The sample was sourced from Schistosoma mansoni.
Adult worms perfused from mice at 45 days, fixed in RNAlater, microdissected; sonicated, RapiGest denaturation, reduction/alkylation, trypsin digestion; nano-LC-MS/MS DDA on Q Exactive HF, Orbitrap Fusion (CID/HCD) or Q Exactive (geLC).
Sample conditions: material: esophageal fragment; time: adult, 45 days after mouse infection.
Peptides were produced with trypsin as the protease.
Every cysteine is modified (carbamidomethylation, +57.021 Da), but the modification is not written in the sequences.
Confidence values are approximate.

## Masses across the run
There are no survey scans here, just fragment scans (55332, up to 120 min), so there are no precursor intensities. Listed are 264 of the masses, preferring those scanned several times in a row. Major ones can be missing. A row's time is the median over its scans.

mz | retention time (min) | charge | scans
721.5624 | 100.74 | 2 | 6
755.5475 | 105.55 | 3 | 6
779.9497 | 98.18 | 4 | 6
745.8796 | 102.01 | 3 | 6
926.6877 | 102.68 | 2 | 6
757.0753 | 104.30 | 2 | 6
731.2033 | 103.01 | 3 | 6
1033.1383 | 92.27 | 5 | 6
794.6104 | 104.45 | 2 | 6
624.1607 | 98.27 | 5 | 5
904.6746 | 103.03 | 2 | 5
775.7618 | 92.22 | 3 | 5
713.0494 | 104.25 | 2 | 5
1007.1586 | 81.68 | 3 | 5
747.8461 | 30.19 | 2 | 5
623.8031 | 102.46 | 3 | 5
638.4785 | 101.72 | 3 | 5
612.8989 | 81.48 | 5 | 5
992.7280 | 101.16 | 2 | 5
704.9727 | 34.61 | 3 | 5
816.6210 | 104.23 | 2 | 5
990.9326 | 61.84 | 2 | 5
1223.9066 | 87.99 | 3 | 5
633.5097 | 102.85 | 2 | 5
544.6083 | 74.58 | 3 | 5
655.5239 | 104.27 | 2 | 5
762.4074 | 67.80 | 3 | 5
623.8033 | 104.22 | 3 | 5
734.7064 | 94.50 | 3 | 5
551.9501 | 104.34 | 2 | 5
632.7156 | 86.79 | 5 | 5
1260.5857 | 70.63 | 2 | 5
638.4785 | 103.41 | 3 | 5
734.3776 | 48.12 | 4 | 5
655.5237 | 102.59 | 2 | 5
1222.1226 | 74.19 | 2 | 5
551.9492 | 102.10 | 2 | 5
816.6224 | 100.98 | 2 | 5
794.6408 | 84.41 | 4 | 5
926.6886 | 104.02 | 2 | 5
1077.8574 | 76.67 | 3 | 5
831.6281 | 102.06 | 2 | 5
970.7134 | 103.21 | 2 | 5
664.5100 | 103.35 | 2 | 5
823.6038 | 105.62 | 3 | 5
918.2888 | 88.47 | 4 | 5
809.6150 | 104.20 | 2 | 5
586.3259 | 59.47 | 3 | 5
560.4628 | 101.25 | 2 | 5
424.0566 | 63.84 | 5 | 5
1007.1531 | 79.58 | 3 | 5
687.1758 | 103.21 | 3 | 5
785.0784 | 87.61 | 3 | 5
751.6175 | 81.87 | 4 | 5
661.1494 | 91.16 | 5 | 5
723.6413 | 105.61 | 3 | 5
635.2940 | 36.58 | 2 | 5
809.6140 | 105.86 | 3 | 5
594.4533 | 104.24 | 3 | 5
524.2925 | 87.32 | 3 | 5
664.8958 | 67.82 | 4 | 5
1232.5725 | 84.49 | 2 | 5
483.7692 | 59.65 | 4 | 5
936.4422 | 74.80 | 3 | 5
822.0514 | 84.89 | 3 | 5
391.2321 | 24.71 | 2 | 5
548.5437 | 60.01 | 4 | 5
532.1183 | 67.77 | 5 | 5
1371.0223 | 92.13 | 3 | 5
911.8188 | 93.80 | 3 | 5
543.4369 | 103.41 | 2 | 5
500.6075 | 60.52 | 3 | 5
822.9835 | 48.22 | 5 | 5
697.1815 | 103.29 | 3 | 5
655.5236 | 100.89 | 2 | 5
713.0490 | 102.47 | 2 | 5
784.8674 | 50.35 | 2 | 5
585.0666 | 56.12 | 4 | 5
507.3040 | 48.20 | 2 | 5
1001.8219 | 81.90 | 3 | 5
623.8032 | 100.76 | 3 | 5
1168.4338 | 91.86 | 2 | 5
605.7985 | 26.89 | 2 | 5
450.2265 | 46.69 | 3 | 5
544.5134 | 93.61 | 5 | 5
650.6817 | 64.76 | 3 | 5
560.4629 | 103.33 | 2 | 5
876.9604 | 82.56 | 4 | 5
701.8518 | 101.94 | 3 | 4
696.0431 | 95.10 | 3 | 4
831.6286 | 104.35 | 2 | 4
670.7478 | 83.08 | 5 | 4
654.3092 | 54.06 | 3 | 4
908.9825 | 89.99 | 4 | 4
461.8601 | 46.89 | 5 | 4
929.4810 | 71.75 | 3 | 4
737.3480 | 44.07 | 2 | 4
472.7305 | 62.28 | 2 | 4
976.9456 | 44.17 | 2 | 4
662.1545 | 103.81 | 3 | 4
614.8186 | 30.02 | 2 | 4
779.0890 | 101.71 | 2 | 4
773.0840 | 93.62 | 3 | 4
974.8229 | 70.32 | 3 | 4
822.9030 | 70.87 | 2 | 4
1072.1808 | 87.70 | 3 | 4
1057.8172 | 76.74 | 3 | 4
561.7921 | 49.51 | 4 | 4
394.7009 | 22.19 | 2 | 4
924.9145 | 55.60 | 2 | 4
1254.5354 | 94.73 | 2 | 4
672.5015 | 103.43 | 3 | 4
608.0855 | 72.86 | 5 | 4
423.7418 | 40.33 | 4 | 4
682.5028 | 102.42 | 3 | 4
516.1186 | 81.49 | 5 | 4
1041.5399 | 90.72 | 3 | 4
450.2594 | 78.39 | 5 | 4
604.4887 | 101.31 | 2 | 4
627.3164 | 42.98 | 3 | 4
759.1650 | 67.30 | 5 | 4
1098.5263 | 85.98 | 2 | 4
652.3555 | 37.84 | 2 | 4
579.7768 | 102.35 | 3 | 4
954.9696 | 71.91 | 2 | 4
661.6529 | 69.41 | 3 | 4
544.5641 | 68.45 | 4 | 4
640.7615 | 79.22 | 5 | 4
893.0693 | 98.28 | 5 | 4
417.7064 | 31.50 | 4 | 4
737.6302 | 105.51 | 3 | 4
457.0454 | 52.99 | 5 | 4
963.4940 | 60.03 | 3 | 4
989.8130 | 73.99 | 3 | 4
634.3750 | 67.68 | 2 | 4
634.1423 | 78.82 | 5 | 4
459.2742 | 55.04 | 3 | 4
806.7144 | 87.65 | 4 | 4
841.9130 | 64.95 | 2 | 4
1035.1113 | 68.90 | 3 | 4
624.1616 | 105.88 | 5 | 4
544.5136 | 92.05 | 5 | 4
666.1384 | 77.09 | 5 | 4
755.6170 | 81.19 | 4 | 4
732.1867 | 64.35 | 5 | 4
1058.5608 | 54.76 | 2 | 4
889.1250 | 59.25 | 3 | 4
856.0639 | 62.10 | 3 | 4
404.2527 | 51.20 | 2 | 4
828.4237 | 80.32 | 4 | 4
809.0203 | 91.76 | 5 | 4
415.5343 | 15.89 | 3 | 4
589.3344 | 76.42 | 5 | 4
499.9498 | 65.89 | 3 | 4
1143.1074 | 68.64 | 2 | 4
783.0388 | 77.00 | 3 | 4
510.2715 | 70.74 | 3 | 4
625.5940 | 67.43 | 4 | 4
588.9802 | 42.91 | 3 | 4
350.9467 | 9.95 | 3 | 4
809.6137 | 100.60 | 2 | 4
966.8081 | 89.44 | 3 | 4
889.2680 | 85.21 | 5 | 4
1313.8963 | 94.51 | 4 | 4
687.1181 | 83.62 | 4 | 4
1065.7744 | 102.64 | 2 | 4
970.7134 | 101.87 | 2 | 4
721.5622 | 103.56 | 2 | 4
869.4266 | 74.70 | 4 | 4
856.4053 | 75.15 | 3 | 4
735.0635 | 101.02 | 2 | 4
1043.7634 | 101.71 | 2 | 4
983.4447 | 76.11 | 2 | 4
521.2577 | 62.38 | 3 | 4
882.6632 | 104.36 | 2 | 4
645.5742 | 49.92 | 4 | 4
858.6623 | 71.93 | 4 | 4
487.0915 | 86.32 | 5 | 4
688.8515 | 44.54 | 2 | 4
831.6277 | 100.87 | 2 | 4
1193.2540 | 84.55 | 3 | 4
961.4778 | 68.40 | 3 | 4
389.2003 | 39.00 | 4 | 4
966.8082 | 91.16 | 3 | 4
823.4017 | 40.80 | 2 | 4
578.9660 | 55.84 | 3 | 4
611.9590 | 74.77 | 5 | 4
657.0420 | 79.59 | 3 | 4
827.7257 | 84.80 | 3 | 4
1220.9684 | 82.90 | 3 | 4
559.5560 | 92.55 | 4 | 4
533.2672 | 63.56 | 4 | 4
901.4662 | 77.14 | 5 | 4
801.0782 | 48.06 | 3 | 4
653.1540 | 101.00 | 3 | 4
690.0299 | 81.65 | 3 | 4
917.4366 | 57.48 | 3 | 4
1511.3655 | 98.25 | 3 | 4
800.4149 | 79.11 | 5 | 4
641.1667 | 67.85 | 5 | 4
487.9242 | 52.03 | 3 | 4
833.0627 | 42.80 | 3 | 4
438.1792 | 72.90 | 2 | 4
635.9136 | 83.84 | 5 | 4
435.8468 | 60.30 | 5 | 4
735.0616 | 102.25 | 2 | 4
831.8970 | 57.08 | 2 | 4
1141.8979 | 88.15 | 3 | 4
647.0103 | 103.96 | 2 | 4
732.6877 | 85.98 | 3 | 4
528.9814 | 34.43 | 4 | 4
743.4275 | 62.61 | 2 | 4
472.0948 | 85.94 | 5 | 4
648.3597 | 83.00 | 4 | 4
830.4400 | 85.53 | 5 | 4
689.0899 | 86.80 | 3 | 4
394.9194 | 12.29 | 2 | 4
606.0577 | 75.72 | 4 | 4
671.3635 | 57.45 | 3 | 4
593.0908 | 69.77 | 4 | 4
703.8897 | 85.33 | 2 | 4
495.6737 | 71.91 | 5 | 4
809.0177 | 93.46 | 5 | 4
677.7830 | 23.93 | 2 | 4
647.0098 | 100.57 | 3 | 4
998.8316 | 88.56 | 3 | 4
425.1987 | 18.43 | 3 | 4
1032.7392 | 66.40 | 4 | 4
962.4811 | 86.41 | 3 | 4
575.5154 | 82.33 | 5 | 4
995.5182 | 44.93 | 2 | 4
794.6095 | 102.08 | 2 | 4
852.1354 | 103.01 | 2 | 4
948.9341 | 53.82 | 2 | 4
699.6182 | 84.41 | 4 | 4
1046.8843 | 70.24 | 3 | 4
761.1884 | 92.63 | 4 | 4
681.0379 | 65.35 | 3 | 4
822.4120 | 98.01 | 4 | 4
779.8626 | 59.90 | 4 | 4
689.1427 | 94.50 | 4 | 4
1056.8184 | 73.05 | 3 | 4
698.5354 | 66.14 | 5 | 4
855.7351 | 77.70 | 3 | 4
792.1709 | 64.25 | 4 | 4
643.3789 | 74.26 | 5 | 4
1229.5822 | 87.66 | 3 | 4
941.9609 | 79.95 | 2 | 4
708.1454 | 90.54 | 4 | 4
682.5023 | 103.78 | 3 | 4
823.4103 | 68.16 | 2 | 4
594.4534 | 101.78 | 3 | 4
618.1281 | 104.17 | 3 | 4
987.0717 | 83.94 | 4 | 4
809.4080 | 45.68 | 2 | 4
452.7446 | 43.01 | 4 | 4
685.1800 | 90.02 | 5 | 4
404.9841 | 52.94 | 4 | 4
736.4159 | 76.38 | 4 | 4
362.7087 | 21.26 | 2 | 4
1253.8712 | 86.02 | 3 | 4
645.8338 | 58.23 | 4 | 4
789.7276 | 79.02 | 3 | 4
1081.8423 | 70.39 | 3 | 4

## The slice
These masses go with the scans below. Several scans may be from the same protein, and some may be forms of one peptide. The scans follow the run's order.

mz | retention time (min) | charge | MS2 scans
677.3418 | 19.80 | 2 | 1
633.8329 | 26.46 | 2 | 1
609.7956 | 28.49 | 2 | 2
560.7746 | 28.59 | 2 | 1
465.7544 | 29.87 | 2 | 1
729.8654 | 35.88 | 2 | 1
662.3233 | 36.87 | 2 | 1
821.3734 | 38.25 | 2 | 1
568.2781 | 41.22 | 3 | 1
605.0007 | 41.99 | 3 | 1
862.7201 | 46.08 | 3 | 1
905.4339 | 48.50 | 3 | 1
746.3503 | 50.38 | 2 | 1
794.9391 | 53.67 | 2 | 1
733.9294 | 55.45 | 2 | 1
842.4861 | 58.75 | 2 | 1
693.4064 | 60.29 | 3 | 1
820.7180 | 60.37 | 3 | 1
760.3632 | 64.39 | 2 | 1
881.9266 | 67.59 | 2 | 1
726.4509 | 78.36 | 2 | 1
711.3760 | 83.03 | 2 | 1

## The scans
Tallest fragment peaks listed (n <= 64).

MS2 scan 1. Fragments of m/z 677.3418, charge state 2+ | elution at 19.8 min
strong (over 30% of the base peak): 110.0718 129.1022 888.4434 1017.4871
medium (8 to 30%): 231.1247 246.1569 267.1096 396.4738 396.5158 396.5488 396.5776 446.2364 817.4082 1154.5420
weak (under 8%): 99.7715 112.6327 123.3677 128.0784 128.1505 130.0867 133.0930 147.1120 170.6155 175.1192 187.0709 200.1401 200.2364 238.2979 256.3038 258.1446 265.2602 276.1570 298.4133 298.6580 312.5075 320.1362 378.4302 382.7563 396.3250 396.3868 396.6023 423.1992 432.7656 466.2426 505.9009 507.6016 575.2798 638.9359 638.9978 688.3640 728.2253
Putative IDs: {"AKHEAELEAEAR": "99%"}
Source protein: Eukaryotic translation initiation factor 3 subunit A (G4V5Q4)
Fragment matches:
* 175.1192 = y1+
* 246.1569 = y2+
* 446.2364 = y4+
* 575.2798 = y5+
* 688.3640 = y6+
* 817.4082 = y7+
* 888.4434 = y8+
* 1017.4871 = y9+
* 1154.5420 = y10+
* 200.1401 = b2+
* 466.2426 = b4+
* 267.1096 = int. HE
* 110.0718 = immonium H

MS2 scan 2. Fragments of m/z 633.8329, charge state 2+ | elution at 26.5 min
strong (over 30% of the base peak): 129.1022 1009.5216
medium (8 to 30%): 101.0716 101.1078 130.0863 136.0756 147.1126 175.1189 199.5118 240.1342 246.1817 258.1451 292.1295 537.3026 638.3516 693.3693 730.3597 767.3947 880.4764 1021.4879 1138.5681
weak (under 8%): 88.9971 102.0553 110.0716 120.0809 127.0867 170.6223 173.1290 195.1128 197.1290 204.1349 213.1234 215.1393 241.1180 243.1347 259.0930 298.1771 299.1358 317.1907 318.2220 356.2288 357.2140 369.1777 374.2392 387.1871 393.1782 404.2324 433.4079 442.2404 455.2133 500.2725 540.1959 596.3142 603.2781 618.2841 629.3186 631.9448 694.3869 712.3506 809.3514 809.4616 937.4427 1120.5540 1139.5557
Putative IDs: {"KEEIETYQVK": "99%"}
Source protein: Eukaryotic translation initiation factor 3 subunit A (G4V5Q4)
Fragment matches:
* 147.1126 = y1+
* 246.1817 = y2+
* 374.2392 = y3+
* 537.3026 = y4+
* 638.3516 = y5+
* 767.3947 = y6+
* 880.4764 = y7+
* 1009.5216 = y8+
* 1138.5681 = y9+
* 258.1451 = b2+
* 387.1871 = b3+
* 500.2725 = b4+
* 629.3186 = b5+
* 730.3597 = b6+
* 1021.4879 = b8+
* 1120.5540 = b9+
* 129.1022 = y1-H2O+
* 130.0863 = y1-NH3+
* 356.2288 = y3-H2O+
* 357.2140 = y3-NH3+
* 240.1342 = b2-H2O+
* 241.1180 = b2-NH3+
* 369.1777 = b3-H2O+
* 712.3506 = b6-H2O+
* 101.1078 = a1+
* 215.1393 = int. EI-CO
* 243.1347 = int. EI
* 259.0930 = int. EE
* 292.1295 = int. YQ
* 393.1782 = int. TYQ
* 101.0716 = immonium Q
* 102.0553 = immonium E
* 136.0756 = immonium Y

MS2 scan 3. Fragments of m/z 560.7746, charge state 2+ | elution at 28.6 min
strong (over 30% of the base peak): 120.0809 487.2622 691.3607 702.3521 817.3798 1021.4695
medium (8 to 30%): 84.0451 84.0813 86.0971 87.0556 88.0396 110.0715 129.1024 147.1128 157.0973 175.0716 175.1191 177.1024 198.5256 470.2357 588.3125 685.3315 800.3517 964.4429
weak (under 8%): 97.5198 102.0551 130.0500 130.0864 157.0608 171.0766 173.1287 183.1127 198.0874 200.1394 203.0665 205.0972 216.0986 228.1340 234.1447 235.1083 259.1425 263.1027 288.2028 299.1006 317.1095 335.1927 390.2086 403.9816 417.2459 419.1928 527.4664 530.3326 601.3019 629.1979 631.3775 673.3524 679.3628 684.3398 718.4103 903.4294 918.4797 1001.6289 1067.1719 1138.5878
Putative IDs: {"VGFDNTPNTR": "99%"}
Source protein: Eukaryotic translation initiation factor 3 subunit A (G4V5Q4)
Fragment matches:
* 175.1191 = y1+
* 390.2086 = y3+
* 487.2622 = y4+
* 588.3125 = y5+
* 702.3521 = y6+
* 817.3798 = y7+
* 964.4429 = y8+
* 1021.4695 = y9+
* 157.0973 = b2+
* 419.1928 = b4+
* 259.1425 = y2-NH3+
* 470.2357 = y4-NH3+
* 684.3398 = y6-H2O+
* 685.3315 = y6-NH3+
* 800.3517 = y7-NH3+
* 129.1024 = a2+
* 177.1024 = int. GF-CO
* 198.0874 = int. NT-H2O
* 205.0972 = int. GF
* 216.0986 = int. NT
* 235.1083 = int. FD-CO
* 263.1027 = int. FD
* 87.0556 = immonium N
* 88.0396 = immonium D
* 120.0809 = immonium F

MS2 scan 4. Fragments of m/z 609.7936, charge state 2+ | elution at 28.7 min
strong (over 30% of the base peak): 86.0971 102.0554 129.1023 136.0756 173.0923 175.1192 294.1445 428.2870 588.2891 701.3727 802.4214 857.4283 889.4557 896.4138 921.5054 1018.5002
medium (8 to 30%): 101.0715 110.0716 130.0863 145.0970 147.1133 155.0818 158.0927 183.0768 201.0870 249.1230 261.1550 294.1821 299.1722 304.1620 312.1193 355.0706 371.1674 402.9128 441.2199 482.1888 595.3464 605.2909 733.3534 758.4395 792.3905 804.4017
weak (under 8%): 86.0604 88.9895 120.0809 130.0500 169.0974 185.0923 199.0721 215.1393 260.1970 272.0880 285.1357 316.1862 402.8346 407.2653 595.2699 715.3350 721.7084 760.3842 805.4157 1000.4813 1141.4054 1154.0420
Putative IDs: {"EAESTIFHER": "99%"}
Source protein: Pyruvate kinase (A0A5K4EZZ9)
Fragment matches:
* 175.1192 = y1+
* 304.1620 = y2+
* 441.2199 = y3+
* 588.2891 = y4+
* 701.3727 = y5+
* 802.4214 = y6+
* 889.4557 = y7+
* 1018.5002 = y8+
* 201.0870 = b2+
* 158.0927 = y1-NH3+
* 1000.4813 = y8-H2O+
* 183.0768 = b2-H2O+
* 312.1193 = b3-H2O+
* 102.0554 = a1+
* 173.0923 = a2+
* 215.1393 = int. TI
* 285.1357 = int. FH
* 86.0971 = immonium L/I
* 110.0716 = immonium H
* 120.0809 = immonium F
Probable second peptide in the scan: NALYSKDPALK/2 at m/z 610.34, with y1+ 147.1133, y2+ 260.1970, b3+ 299.1722, y4+ 428.2870, y7+ 758.4395, b7+ 792.3905, y8+ 921.5054

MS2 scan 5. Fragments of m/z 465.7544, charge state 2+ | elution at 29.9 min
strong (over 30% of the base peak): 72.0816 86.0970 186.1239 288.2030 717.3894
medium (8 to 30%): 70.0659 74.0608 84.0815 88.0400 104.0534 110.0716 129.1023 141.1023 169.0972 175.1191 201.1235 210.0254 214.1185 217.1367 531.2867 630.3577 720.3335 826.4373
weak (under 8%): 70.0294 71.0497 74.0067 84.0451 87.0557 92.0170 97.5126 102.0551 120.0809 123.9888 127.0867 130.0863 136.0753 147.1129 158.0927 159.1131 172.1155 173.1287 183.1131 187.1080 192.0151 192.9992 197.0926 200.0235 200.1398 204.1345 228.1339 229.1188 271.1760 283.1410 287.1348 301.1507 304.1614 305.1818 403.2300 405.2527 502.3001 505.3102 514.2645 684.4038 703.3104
Putative IDs: {"NVSVNIER": "99%"}
Source protein: Nuclear movement protein related (A0A3Q0KLF0)
Fragment matches:
* 175.1191 = y1+
* 304.1614 = y2+
* 531.2867 = y4+
* 630.3577 = y5+
* 717.3894 = y6+
* 214.1185 = b2+
* 301.1507 = b3+
* 514.2645 = b5+
* 158.0927 = y1-NH3+
* 287.1348 = y2-NH3+
* 197.0926 = b2-NH3+
* 283.1410 = b3-H2O+
* 87.0557 = a1+
* 186.1239 = a2+
* 159.1131 = int. VS-CO
* 169.0972 = int. VS-H2O
* 187.1080 = int. VS
* 200.1398 = int. NI-CO
* 228.1339 = int. NI
* 72.0816 = immonium V
* 84.0451 = immonium E-H2O
* 86.0970 = immonium L/I
* 102.0551 = immonium E

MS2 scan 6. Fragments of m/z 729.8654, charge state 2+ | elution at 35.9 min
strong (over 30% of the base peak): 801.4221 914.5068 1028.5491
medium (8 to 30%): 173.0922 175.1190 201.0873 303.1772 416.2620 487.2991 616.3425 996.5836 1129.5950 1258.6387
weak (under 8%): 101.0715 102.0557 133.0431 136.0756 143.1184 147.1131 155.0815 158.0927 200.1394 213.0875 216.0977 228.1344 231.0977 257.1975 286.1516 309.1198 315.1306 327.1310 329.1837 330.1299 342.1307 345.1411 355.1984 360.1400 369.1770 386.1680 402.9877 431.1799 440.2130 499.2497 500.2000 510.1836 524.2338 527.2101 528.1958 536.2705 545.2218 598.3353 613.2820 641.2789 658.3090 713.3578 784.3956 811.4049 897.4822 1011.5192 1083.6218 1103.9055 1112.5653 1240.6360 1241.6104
Putative IDs: {"AEETNLANEAIQR": "99%"}
Source protein: Eukaryotic translation initiation factor 3 subunit A (G4V5Q4)
Fragment matches:
* 175.1190 = y1+
* 303.1772 = y2+
* 416.2620 = y3+
* 487.2991 = y4+
* 616.3425 = y5+
* 801.4221 = y7+
* 914.5068 = y8+
* 1028.5491 = y9+
* 1129.5950 = y10+
* 1258.6387 = y11+
* 201.0873 = b2+
* 330.1299 = b3+
* 431.1799 = b4+
* 545.2218 = b5+
* 658.3090 = b6+
* 158.0927 = y1-NH3+
* 286.1516 = y2-NH3+
* 598.3353 = y5-H2O+
* 713.3578 = y6-NH3+
* 784.3956 = y7-NH3+
* 897.4822 = y8-NH3+
* 1011.5192 = y9-NH3+
* 1112.5653 = y10-NH3+
* 1240.6360 = y11-H2O+
* 1241.6104 = y11-NH3+
* 527.2101 = b5-H2O+
* 528.1958 = b5-NH3+
* 641.2789 = b6-NH3+
* 173.0922 = a2+
* 200.1394 = int. NL-CO
* 213.0875 = int. ET-H2O
* 216.0977 = int. TN
* 228.1344 = int. NL
* 231.0977 = int. ET
* 315.1306 = int. ANE
* 327.1310 = int. ETN-H2O
* 329.1837 = int. TNL
* 342.1307 = int. EET-H2O
* 345.1411 = int. ETN
* 360.1400 = int. EET
* 386.1680 = int. ANEA
* 101.0715 = immonium Q
* 102.0557 = immonium E

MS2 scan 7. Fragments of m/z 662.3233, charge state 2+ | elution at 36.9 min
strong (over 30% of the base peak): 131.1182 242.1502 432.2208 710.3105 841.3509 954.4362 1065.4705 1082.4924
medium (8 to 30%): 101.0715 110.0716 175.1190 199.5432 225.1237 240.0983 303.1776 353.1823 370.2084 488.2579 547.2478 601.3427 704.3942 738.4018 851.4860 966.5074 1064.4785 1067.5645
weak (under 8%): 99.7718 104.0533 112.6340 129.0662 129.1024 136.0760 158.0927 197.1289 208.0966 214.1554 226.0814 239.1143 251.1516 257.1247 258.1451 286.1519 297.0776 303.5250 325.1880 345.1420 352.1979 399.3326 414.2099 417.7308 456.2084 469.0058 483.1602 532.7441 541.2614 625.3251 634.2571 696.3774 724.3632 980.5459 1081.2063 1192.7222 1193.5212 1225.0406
Putative IDs: {"IQQLMYDEQR": "99%"}
Source protein: Nuclear movement protein related (A0A3Q0KLF0)
Fragment matches:
* 175.1190 = y1+
* 303.1776 = y2+
* 432.2208 = y3+
* 547.2478 = y4+
* 710.3105 = y5+
* 841.3509 = y6+
* 954.4362 = y7+
* 1082.4924 = y8+
* 242.1502 = b2+
* 370.2084 = b3+
* 158.0927 = y1-NH3+
* 286.1519 = y2-NH3+
* 414.2099 = y3-H2O+
* 1064.4785 = y8-H2O+
* 1065.4705 = y8-NH3+
* 532.7441 = y8-H2O++
* 1193.5212 = y9-NH3+
* 225.1237 = b2-NH3+
* 352.1979 = b3-H2O+
* 353.1823 = b3-NH3+
* 214.1554 = a2+
* 257.1247 = int. QQ
* 101.0715 = immonium Q
* 104.0533 = immonium M
* 136.0760 = immonium Y
Probable second peptide in the scan: SGITDLHLANQR/2 at m/z 662.85, with b3+ 258.1451, y4+ 488.2579, y5+ 601.3427, b7+ 724.3632, y6+ 738.4018, y7+ 851.4860, y8+ 966.5074, y9+ 1067.5645

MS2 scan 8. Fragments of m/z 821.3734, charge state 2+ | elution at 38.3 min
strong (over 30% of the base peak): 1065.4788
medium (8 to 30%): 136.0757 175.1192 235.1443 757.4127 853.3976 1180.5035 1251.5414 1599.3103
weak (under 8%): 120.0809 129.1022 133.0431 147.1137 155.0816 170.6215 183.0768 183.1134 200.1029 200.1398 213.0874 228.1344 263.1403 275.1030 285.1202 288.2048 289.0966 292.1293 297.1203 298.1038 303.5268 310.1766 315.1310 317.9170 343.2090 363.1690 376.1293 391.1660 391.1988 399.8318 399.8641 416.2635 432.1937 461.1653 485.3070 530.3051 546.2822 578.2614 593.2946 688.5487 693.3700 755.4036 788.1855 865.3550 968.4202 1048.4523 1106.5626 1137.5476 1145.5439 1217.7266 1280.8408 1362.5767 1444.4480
Putative IDs: {"VYQADPDCYNGAIR": "99%"}
Source protein: Nuclear movement protein related (A0A3Q0KLF0)
Fragment matches:
* 175.1192 = y1+
* 288.2048 = y2+
* 416.2635 = y4+
* 530.3051 = y5+
* 693.3700 = y6+
* 853.3976 = y7+
* 968.4202 = y8+
* 1065.4788 = y9+
* 1180.5035 = y10+
* 1251.5414 = y11+
* 263.1403 = b2+
* 391.1988 = b3+
* 1048.4523 = y9-NH3+
* 1362.5767 = y12-NH3+
* 235.1443 = a2+
* 200.1029 = int. QA
* 213.0874 = int. DP
* 292.1293 = int. YQ
* 315.1310 = int. QAD
* 363.1690 = int. YQA
* 133.0431 = immonium C(cam)
* 136.0757 = immonium Y

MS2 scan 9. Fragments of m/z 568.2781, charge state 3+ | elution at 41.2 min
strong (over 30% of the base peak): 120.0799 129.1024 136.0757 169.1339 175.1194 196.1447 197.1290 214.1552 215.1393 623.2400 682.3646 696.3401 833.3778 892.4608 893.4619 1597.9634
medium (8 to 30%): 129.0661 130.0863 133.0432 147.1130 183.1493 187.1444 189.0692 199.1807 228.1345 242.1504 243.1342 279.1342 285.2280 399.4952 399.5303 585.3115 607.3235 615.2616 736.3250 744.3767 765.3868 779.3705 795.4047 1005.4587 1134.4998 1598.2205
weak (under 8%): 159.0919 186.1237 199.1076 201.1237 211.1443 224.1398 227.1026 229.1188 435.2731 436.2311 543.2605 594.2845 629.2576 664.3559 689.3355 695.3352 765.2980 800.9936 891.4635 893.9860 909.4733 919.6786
Putative IDs: {"IEINVECYPTATHR": "90%"}
Source protein: Ribosomal RNA-processing protein 42 (A0A3Q0KTS1)
Fragment matches:
* 175.1194 = y1+
* 585.3115 = y5+
* 682.3646 = y6+
* 1005.4587 = y8+
* 1134.4998 = y9+
* 243.1342 = b2+
* 664.3559 = y6-H2O+
* 215.1393 = a2+
* 133.0432 = immonium C(cam)
* 136.0757 = immonium Y

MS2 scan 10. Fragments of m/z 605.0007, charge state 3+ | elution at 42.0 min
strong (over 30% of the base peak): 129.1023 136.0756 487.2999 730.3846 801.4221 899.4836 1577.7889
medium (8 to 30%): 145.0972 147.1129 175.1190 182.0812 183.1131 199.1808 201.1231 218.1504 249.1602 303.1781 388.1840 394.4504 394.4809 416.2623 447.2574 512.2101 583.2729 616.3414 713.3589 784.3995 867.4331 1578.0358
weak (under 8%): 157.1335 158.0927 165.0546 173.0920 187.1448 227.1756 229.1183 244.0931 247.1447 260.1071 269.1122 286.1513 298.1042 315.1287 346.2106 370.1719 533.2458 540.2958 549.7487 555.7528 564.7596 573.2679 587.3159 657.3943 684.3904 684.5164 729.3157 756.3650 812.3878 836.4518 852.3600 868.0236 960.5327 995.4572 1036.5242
Against scan 6, this peptide measures about 354.26 Da heavier. Shared peaks include that scan's y1+, y2+, y3+, y4+, y5+ and y7+. Moved by the same mass: scan 6's b3+ to 684.3904 (b6+ here), b5+ to 899.4836 (b8+ here).
Putative IDs: {"LLKAEETNLANEAIQR": "99%"}
Source protein: Eukaryotic translation initiation factor 3 subunit A (G4V5Q4)
Fragment matches:
* 175.1190 = y1+
* 303.1781 = y2+
* 416.2623 = y3+
* 487.2999 = y4+
* 616.3414 = y5+
* 730.3846 = y6+
* 801.4221 = y7+
* 227.1756 = b2+
* 684.3904 = b6+
* 899.4836 = b8+
* 158.0927 = y1-NH3+
* 286.1513 = y2-NH3+
* 713.3589 = y6-NH3+
* 784.3995 = y7-NH3+
* 199.1808 = a2+
* 244.0931 = int. NE
* 315.1287 = int. ANE

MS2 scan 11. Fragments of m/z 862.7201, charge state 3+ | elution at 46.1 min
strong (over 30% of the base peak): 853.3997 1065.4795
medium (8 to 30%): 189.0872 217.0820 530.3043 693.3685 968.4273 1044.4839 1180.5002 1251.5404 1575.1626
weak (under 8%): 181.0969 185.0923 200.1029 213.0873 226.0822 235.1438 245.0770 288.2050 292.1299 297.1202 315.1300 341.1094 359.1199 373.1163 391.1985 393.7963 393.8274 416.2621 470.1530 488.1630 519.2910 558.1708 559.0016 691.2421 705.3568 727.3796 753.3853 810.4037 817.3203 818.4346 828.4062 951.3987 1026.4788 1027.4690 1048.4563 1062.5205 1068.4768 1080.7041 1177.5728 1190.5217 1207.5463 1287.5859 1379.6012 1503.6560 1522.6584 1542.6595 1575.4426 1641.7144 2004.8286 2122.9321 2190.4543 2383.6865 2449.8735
Compared with scan 8, the neutral mass is about 944.41 Da heavier. The peaks in common include scan 8's y4+, y5+, y6+, y7+, y8+, y9+, y10+ and y11+. Moved by the same mass: that scan's b2+ to 1207.5463 (b10+ here).
Putative IDs: {"SEENDELKVYQADPDCYNGAIR": "99%"}
Source protein: Nuclear movement protein related (A0A3Q0KLF0)
Fragment matches:
* 288.2050 = y2+
* 416.2621 = y4+
* 530.3043 = y5+
* 693.3685 = y6+
* 853.3997 = y7+
* 968.4273 = y8+
* 1065.4795 = y9+
* 1180.5002 = y10+
* 1251.5404 = y11+
* 1379.6012 = y12+
* 1542.6595 = y13+
* 217.0820 = b2+
* 817.3203 = b7+
* 1044.4839 = b9+
* 1207.5463 = b10+
* 951.3987 = y8-NH3+
* 1048.4563 = y9-NH3+
* 558.1708 = b5-NH3+
* 1026.4788 = b9-H2O+
* 1190.5217 = b10-NH3+
* 1503.6560 = b13-H2O+
* 189.0872 = a2+
* 185.0923 = int. DP-CO
* 200.1029 = int. QA
* 213.0873 = int. DP
* 245.0770 = int. DE
* 292.1299 = int. YQ
* 315.1300 = int. QAD
* 341.1094 = int. END-H2O
* 359.1199 = int. END
* 373.1163 = int. PDC
* 391.1985 = int. VYQ
* 488.1630 = int. EEND
* 519.2910 = int. KVYQ

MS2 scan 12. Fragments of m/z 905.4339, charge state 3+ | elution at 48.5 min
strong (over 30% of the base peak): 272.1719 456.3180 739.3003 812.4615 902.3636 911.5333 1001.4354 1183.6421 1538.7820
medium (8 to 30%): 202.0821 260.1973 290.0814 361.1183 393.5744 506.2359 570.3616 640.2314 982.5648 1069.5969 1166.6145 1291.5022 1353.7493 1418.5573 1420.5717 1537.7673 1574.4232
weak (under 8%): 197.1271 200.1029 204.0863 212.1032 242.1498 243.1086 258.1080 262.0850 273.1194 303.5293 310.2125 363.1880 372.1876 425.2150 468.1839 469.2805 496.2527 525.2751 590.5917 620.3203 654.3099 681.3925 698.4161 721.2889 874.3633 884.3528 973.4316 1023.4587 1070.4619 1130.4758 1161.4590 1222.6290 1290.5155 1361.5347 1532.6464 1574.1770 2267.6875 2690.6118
Putative IDs: {"SDQHGDVYVCEAGINSAVNQNPVIK": "99%"}
Source protein: Ig-like domain-containing protein (A0A5K4F4X5)
Fragment matches:
* 260.1973 = y2+
* 456.3180 = y4+
* 570.3616 = y5+
* 698.4161 = y6+
* 812.4615 = y7+
* 911.5333 = y8+
* 982.5648 = y9+
* 1069.5969 = y10+
* 1183.6421 = y11+
* 1353.7493 = y13+
* 468.1839 = b4+
* 640.2314 = b6+
* 739.3003 = b7+
* 902.3636 = b8+
* 1001.4354 = b9+
* 1161.4590 = b10+
* 1290.5155 = b11+
* 1361.5347 = b12+
* 1418.5573 = b13+
* 681.3925 = y6-NH3+
* 1166.6145 = y11-NH3+
* 721.2889 = b7-H2O+
* 884.3528 = b8-H2O+
* 874.3633 = a8+
* 973.4316 = a9+
* 197.1271 = int. PV
* 202.0821 = int. NS
* 212.1032 = int. NP
* 242.1498 = int. AGI
* 243.1086 = int. NQ
* 258.1080 = int. EAG
* 262.0850 = int. CE-CO
* 273.1194 = int. NSA
* 290.0814 = int. CE
* 310.2125 = int. PVI
* 361.1183 = int. CEA
* 372.1876 = int. GINS

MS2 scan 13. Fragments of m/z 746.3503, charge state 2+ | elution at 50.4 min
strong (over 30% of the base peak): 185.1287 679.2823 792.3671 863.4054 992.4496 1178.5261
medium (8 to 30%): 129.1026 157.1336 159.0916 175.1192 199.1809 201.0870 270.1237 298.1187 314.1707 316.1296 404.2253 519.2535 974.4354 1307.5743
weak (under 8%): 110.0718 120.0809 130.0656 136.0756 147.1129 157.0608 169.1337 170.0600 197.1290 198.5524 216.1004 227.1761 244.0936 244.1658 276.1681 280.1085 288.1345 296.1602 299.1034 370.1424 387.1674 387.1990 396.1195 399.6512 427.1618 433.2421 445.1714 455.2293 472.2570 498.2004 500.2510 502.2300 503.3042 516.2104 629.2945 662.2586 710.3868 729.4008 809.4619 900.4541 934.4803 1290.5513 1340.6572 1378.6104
Putative IDs: {"LAEWEALCDQTR": "99%"}
Source protein: Eukaryotic translation initiation factor 3 subunit A (G4V5Q4)
Fragment matches:
* 175.1192 = y1+
* 276.1681 = y2+
* 404.2253 = y3+
* 519.2535 = y4+
* 679.2823 = y5+
* 792.3671 = y6+
* 863.4054 = y7+
* 992.4496 = y8+
* 1178.5261 = y9+
* 1307.5743 = y10+
* 1378.6104 = y11+
* 185.1287 = b2+
* 314.1707 = b3+
* 500.2510 = b4+
* 629.2945 = b5+
* 387.1990 = y3-NH3+
* 502.2300 = y4-NH3+
* 662.2586 = y5-NH3+
* 974.4354 = y8-H2O+
* 1290.5513 = y10-NH3+
* 296.1602 = b3-H2O+
* 157.1336 = a2+
* 472.2570 = a4+
* 201.0870 = int. AE
* 216.1004 = int. DQ-CO
* 244.0936 = int. DQ
* 288.1345 = int. EW-CO
* 298.1187 = int. EW-H2O
* 316.1296 = int. EW
* 387.1674 = int. AEW
* 427.1618 = int. EWE-H2O
* 445.1714 = int. EWE
* 516.2104 = int. AEWE
* 159.0916 = immonium W

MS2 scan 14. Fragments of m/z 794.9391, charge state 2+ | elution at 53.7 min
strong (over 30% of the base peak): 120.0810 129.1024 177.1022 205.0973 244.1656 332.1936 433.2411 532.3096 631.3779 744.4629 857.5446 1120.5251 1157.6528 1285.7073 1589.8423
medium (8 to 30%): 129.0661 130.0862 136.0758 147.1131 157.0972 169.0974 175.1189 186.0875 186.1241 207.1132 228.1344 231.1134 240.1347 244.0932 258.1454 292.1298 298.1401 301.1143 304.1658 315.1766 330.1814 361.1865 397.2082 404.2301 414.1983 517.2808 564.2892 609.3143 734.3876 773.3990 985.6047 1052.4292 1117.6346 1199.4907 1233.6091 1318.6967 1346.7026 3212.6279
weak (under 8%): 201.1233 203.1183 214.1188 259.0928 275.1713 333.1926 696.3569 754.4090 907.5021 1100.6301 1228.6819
Putative IDs: {"GFVGAGDQIIVVTGQK": "99%"}
Source protein: Pyruvate kinase (A0A5K4EZZ9)
Fragment matches:
* 147.1131 = y1+
* 275.1713 = y2+
* 332.1936 = y3+
* 433.2411 = y4+
* 532.3096 = y5+
* 631.3779 = y6+
* 744.4629 = y7+
* 857.5446 = y8+
* 985.6047 = y9+
* 1100.6301 = y10+
* 1157.6528 = y11+
* 1228.6819 = y12+
* 1285.7073 = y13+
* 205.0973 = b2+
* 304.1658 = b3+
* 361.1865 = b4+
* 129.1024 = y1-H2O+
* 130.0862 = y1-NH3+
* 258.1454 = y2-NH3+
* 177.1022 = a2+
* 333.1926 = a4+
* 129.0661 = int. GA
* 157.0972 = int. VG
* 186.0875 = int. GQ
* 201.1233 = int. VT
* 228.1344 = int. VGA
* 244.0932 = int. DQ
* 301.1143 = int. GDQ
* 414.1983 = int. GDQI
* 120.0810 = immonium F

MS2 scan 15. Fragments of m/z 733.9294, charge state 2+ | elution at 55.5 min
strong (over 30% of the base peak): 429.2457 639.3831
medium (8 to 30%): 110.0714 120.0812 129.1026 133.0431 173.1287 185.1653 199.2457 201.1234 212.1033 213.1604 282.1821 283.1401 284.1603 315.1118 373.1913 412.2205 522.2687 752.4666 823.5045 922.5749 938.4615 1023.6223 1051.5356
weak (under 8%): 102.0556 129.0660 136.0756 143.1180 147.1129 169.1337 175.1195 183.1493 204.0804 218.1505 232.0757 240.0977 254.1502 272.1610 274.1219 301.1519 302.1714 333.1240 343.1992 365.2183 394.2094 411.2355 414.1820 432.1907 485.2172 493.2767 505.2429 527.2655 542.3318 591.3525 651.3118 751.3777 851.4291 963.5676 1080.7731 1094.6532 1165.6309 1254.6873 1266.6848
Putative IDs: {"VLCATVAIPLPNAK": "90%"}
Source protein: Eukaryotic translation initiation factor 3 subunit A (G4V5Q4)
Fragment matches:
* 147.1129 = y1+
* 218.1505 = y2+
* 429.2457 = y4+
* 542.3318 = y5+
* 639.3831 = y6+
* 752.4666 = y7+
* 823.5045 = y8+
* 922.5749 = y9+
* 1023.6223 = y10+
* 1094.6532 = y11+
* 1254.6873 = y12+
* 213.1604 = b2+
* 373.1913 = b3+
* 129.1026 = y1-H2O+
* 201.1234 = y2-NH3+
* 411.2355 = y4-H2O+
* 412.2205 = y4-NH3+
* 527.2655 = b5-H2O+
* 185.1653 = a2+
* 204.0804 = int. CA-CO
* 212.1033 = int. PN
* 232.0757 = int. CA
* 254.1502 = int. ATV-H2O
* 272.1610 = int. ATV
* 274.1219 = int. LC
* 282.1821 = int. AIP
* 283.1401 = int. PNA
* 315.1118 = int. CAT-H2O
* 333.1240 = int. CAT
* 343.1992 = int. ATVA
* 432.1907 = int. CATV
* 493.2767 = int. PLPNA
* 133.0431 = immonium C(cam)

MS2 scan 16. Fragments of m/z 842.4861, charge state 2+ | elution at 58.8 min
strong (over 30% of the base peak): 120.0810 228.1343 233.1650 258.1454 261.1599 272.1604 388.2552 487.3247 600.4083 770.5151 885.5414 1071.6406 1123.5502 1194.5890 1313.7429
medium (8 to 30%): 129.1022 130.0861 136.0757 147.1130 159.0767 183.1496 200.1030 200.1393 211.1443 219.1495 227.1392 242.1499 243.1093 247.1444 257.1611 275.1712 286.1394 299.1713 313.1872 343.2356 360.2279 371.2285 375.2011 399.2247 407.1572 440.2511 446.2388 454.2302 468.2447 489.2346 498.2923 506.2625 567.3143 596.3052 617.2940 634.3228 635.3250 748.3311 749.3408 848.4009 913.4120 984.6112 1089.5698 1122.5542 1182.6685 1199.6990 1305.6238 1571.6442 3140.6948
Putative IDs: {"TGLVNQSVDGIIVLQK": "99%"}
Source protein: Pyruvate kinase (A0A5K4EZZ9)
Fragment matches:
* 147.1130 = y1+
* 275.1712 = y2+
* 388.2552 = y3+
* 487.3247 = y4+
* 600.4083 = y5+
* 770.5151 = y7+
* 885.5414 = y8+
* 984.6112 = y9+
* 1071.6406 = y10+
* 1199.6990 = y11+
* 1313.7429 = y12+
* 159.0767 = b2+
* 272.1604 = b3+
* 371.2285 = b4+
* 129.1022 = y1-H2O+
* 130.0861 = y1-NH3+
* 257.1611 = y2-H2O+
* 258.1454 = y2-NH3+
* 1182.6685 = y11-NH3+
* 468.2447 = b5-NH3+
* 596.3052 = b6-NH3+
* 343.2356 = a4+
* 286.1394 = int. DGI
* 399.2247 = int. DGII
Probable second peptide in the scan: IFVQAPIYDQMVEK/2 at m/z 840.94, with b2+ 261.1599, b3+ 360.2279, y4+ 506.2625, y5+ 634.3228, y9+ 1122.5542

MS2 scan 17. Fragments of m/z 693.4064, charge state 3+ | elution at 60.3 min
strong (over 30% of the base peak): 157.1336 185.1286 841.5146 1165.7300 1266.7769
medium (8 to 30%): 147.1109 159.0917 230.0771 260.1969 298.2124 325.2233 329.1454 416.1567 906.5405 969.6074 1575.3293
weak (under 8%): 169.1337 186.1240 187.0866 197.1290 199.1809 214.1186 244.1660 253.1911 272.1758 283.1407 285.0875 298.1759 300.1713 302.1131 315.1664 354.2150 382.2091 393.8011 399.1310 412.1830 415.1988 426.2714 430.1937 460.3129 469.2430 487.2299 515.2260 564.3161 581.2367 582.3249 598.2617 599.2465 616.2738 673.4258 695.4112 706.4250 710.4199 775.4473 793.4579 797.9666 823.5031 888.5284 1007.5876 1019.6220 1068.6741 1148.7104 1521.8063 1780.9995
Putative IDs: {"ALIWDNVTPVKPANVSIIK": "99%"}
Source protein: Tegumental antigen (SmTAL12, G4VR24)
Fragment matches:
* 147.1109 = y1+
* 260.1969 = y2+
* 460.3129 = y4+
* 673.4258 = y6+
* 841.5146 = y8+
* 969.6074 = y9+
* 1068.6741 = y10+
* 1165.7300 = y11+
* 1266.7769 = y12+
* 797.9666 = y15++
* 1780.9995 = y16+
* 185.1286 = b2+
* 298.2124 = b3+
* 823.5031 = y8-H2O+
* 1148.7104 = y11-NH3+
* 157.1336 = a2+
* 169.1337 = int. PV-CO
* 186.1240 = int. NV-CO
* 197.1290 = int. PV
* 214.1186 = int. NV
* 230.0771 = int. DN
* 272.1758 = int. IW-CO
* 283.1407 = int. PAN
* 298.1759 = int. VTP
* 300.1713 = int. IW
* 302.1131 = int. WD
* 315.1664 = int. NVT
* 325.2233 = int. PVK
* 329.1454 = int. DNV
* 382.2091 = int. PANV
* 415.1988 = int. IWD
* 416.1567 = int. WDN
* 426.2714 = int. TPVK
* 430.1937 = int. DNVT
* 469.2430 = int. PANVS
* 515.2260 = int. WDNV
* 582.3249 = int. PANVSI
* 159.0917 = immonium W

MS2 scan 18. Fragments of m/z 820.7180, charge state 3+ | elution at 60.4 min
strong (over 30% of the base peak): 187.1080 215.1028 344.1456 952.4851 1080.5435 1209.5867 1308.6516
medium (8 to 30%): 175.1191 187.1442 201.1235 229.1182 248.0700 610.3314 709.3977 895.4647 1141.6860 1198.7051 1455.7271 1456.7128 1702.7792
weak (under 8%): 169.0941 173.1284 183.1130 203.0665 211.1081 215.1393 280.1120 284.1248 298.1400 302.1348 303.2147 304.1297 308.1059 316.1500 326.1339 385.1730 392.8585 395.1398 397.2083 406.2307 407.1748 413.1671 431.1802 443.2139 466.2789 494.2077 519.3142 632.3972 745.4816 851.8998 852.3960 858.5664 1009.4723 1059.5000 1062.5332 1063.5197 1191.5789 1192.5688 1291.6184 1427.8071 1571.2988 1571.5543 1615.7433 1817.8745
Putative IDs: {"DVEVDSISCFVEQGGEVGSYKR": "99%"}
Source protein: Pyruvate kinase (A0A5K4EZZ9)
Fragment matches:
* 175.1191 = y1+
* 303.2147 = y2+
* 466.2789 = y3+
* 610.3314 = y5+
* 709.3977 = y6+
* 895.4647 = y8+
* 952.4851 = y9+
* 1080.5435 = y10+
* 1209.5867 = y11+
* 1308.6516 = y12+
* 1455.7271 = y13+
* 1615.7433 = y14+
* 1702.7792 = y15+
* 851.8998 = y15++
* 1009.4723 = y18++
* 215.1028 = b2+
* 344.1456 = b3+
* 443.2139 = b4+
* 1062.5332 = y10-H2O+
* 1063.5197 = y10-NH3+
* 1191.5789 = y11-H2O+
* 1192.5688 = y11-NH3+
* 1291.6184 = y12-NH3+
* 326.1339 = b3-H2O+
* 187.1080 = a2+
* 316.1500 = a3+
* 173.1284 = int. SI-CO
* 183.1130 = int. SI-H2O
* 201.1235 = int. SI
* 203.0665 = int. DS
* 211.1081 = int. VE-H2O
* 229.1182 = int. VE
* 248.0700 = int. SC
* 280.1120 = int. CF-CO
* 284.1248 = int. VDS-H2O
* 302.1348 = int. VDS
* 308.1059 = int. CF
* 395.1398 = int. SCF
* 407.1748 = int. CFV
* 431.1802 = int. EVDS
* 494.2077 = int. SCFV
Probable second peptide in the scan: TITQGPGELLIIGTTK/2 at m/z 821.48, with b2+ 215.1393, y4+ 406.2307, y5+ 519.3142, y6+ 632.3972, y7+ 745.4816, y8+ 858.5664, y11+ 1141.6860, y12+ 1198.7051, y14+ 1427.8071

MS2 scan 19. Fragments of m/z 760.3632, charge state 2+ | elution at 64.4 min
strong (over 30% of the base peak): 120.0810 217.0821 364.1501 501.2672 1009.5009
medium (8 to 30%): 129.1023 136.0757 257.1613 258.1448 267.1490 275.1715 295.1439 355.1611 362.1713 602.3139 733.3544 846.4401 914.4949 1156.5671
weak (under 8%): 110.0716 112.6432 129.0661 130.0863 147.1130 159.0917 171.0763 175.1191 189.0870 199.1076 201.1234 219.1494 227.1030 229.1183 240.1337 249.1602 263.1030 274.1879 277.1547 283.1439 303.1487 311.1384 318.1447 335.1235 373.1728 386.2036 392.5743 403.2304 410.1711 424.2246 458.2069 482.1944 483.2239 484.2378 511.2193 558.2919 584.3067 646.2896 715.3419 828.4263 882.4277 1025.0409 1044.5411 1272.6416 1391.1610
Putative IDs: {"TDFFYIMTPEQK": "99%"}
Source protein: Nuclear movement protein related (A0A3Q0KLF0)
Fragment matches:
* 147.1130 = y1+
* 275.1715 = y2+
* 501.2672 = y4+
* 602.3139 = y5+
* 733.3544 = y6+
* 846.4401 = y7+
* 1009.5009 = y8+
* 1156.5671 = y9+
* 217.0821 = b2+
* 364.1501 = b3+
* 511.2193 = b4+
* 129.1023 = y1-H2O+
* 130.0863 = y1-NH3+
* 257.1613 = y2-H2O+
* 258.1448 = y2-NH3+
* 386.2036 = y3-H2O+
* 484.2378 = y4-NH3+
* 584.3067 = y5-H2O+
* 715.3419 = y6-H2O+
* 828.4263 = y7-H2O+
* 189.0870 = a2+
* 483.2239 = a4+
* 199.1076 = int. TP
* 227.1030 = int. PE
* 249.1602 = int. YI-CO
* 263.1030 = int. DF
* 267.1490 = int. FF-CO
* 277.1547 = int. YI
* 283.1439 = int. FY-CO
* 295.1439 = int. FF
* 311.1384 = int. FY
* 355.1611 = int. PEQ
* 410.1711 = int. DFF
* 424.2246 = int. FYI
* 458.2069 = int. FFY
* 120.0810 = immonium F
* 136.0757 = immonium Y

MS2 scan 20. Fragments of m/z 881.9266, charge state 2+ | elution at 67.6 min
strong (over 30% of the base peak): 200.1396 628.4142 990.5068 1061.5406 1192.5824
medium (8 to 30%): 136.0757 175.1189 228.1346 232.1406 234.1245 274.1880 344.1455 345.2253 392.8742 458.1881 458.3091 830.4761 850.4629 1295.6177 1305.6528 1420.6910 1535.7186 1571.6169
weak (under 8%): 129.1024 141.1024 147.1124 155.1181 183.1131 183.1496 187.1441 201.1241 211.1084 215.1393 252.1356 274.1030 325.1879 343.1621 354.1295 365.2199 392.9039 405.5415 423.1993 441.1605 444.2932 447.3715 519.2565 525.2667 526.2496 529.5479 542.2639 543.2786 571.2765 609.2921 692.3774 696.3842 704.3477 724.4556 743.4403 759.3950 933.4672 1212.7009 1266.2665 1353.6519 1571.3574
Putative IDs: {"NLDDIMACSDGIIIGR": "99%"}
Source protein: Pyruvate kinase (A0A5K4EZZ9)
Fragment matches:
* 175.1189 = y1+
* 232.1406 = y2+
* 345.2253 = y3+
* 458.3091 = y4+
* 628.4142 = y6+
* 743.4403 = y7+
* 830.4761 = y8+
* 990.5068 = y9+
* 1061.5406 = y10+
* 1192.5824 = y11+
* 1420.6910 = y13+
* 1535.7186 = y14+
* 228.1346 = b2+
* 343.1621 = b3+
* 458.1881 = b4+
* 571.2765 = b5+
* 211.1084 = b2-NH3+
* 441.1605 = b4-NH3+
* 200.1396 = a2+
* 543.2786 = a5+
* 344.1455 = int. LDD

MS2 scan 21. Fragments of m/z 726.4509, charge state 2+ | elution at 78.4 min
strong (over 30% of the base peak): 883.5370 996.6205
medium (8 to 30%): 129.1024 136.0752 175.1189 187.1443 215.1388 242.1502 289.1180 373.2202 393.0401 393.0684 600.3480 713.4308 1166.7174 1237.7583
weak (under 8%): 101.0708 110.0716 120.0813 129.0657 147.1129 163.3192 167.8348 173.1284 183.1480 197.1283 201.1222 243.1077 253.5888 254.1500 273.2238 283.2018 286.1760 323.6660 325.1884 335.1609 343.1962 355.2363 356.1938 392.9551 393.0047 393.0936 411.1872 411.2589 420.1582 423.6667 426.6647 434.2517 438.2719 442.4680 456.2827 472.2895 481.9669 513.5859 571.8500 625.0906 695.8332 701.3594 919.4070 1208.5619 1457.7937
Putative IDs: {"TLAGLLGLIQVPTR": "99%"}
Source protein: Eukaryotic translation initiation factor 3 subunit A (G4V5Q4)
Fragment matches:
* 175.1189 = y1+
* 373.2202 = y3+
* 472.2895 = y4+
* 600.3480 = y5+
* 713.4308 = y6+
* 883.5370 = y8+
* 996.6205 = y9+
* 1166.7174 = y11+
* 1237.7583 = y12+
* 215.1388 = b2+
* 286.1760 = b3+
* 343.1962 = b4+
* 456.2827 = b5+
* 356.1938 = y3-NH3+
* 197.1283 = b2-H2O+
* 325.1884 = b4-H2O+
* 438.2719 = b5-H2O+
* 187.1443 = a2+
* 129.0657 = int. AG
* 242.1502 = int. IQ
* 355.2363 = int. LIQ
* 101.0708 = immonium Q

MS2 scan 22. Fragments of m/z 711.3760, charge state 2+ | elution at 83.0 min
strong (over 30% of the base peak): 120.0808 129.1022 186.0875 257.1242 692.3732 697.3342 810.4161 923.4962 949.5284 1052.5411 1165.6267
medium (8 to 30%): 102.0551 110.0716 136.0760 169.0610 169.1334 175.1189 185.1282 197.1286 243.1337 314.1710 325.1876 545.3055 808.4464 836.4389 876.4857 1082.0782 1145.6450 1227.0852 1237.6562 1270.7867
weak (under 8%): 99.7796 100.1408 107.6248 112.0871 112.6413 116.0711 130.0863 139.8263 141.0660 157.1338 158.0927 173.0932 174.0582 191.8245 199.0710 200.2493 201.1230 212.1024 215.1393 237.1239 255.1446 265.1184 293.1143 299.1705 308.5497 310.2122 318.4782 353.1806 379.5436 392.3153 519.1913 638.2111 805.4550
Putative IDs: {"ANALEILYEVMR": "99%"}
Source protein: Eukaryotic translation initiation factor 3 subunit A (G4V5Q4)
Fragment matches:
* 175.1189 = y1+
* 697.3342 = y5+
* 810.4161 = y6+
* 923.4962 = y7+
* 1052.5411 = y8+
* 1165.6267 = y9+
* 186.0875 = b2+
* 257.1242 = b3+
* 169.0610 = b2-NH3+
* 353.1806 = b4-NH3+
* 158.0927 = a2+
* 157.1338 = int. AL-CO
* 185.1282 = int. AL
* 215.1393 = int. LE-CO
* 243.1337 = int. LE
* 265.1184 = int. YE-CO
* 293.1143 = int. YE
* 299.1705 = int. NAL
* 314.1710 = int. ALE
* 102.0551 = immonium E
* 112.0871 = immonium R-NH3
* 136.0760 = immonium Y
Probable second peptide in the scan: IFNHPNILPVLAIFTATPR/3 at m/z 712.08, with y5+ 545.3055, y6+ 692.3732, y7+ 805.4550, b7+ 836.4389, b8+ 949.5284, b10+ 1145.6450

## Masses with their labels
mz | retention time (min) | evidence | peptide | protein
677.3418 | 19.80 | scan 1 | AKHEAELEAEAR | Eukaryotic translation initiation factor 3 subunit A (G4V5Q4)
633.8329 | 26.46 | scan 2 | KEEIETYQVK | Eukaryotic translation initiation factor 3 subunit A (G4V5Q4)
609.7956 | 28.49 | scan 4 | EAESTIFHER | Pyruvate kinase (A0A5K4EZZ9)
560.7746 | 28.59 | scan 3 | VGFDNTPNTR | Eukaryotic translation initiation factor 3 subunit A (G4V5Q4)
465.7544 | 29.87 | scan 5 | NVSVNIER | Nuclear movement protein related (A0A3Q0KLF0)
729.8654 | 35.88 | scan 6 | AEETNLANEAIQR | Eukaryotic translation initiation factor 3 subunit A (G4V5Q4)
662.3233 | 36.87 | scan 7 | IQQLMYDEQR | Nuclear movement protein related (A0A3Q0KLF0)
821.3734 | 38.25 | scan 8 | VYQADPDCYNGAIR | Nuclear movement protein related (A0A3Q0KLF0)
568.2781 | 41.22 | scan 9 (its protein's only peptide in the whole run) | IEINVECYPTATHR | Ribosomal RNA-processing protein 42 (A0A3Q0KTS1) (rests on one peptide)
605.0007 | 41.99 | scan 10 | LLKAEETNLANEAIQR | Eukaryotic translation initiation factor 3 subunit A (G4V5Q4)
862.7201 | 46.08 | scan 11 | SEENDELKVYQADPDCYNGAIR | Nuclear movement protein related (A0A3Q0KLF0)
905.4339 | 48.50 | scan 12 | SDQHGDVYVCEAGINSAVNQNPVIK | Ig-like domain-containing protein (A0A5K4F4X5)
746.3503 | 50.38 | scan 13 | LAEWEALCDQTR | Eukaryotic translation initiation factor 3 subunit A (G4V5Q4)
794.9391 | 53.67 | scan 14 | GFVGAGDQIIVVTGQK | Pyruvate kinase (A0A5K4EZZ9)
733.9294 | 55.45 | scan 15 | VLCATVAIPLPNAK | Eukaryotic translation initiation factor 3 subunit A (G4V5Q4)
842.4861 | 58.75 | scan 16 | TGLVNQSVDGIIVLQK | Pyruvate kinase (A0A5K4EZZ9)
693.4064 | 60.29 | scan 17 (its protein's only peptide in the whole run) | ALIWDNVTPVKPANVSIIK | SmTAL12 (rests on one peptide)
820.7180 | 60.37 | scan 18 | DVEVDSISCFVEQGGEVGSYKR | Pyruvate kinase (A0A5K4EZZ9)
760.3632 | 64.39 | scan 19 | TDFFYIMTPEQK | Nuclear movement protein related (A0A3Q0KLF0)
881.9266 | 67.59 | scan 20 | NLDDIMACSDGIIIGR | Pyruvate kinase (A0A5K4EZZ9)
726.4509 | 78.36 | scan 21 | TLAGLLGLIQVPTR | Eukaryotic translation initiation factor 3 subunit A (G4V5Q4)
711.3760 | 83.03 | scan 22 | ANALEILYEVMR | Eukaryotic translation initiation factor 3 subunit A (G4V5Q4)

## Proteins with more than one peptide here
- Scans 1, 2, 3, 6, 10, 13, 15, 21 and 22: 9 peptides of Eukaryotic translation initiation factor 3 subunit A (G4V5Q4). These scans cover residues 26-37, 325-338, 356-369, 578-587, 606-621, 779-790, 799-810 and 914-923 of its 1047 residues.
- Scans 4, 14, 16, 18 and 20: 5 peptides of Pyruvate kinase (A0A5K4EZZ9). These scans cover residues 117-132, 186-207, 275-290, 380-389 and 501-516 of its 550 residues.
- Scans 5, 7, 8, 11 and 19: 5 peptides of Nuclear movement protein related (A0A3Q0KLF0). These scans cover residues 37-48, 122-143, 169-176 and 261-270 of its 322 residues.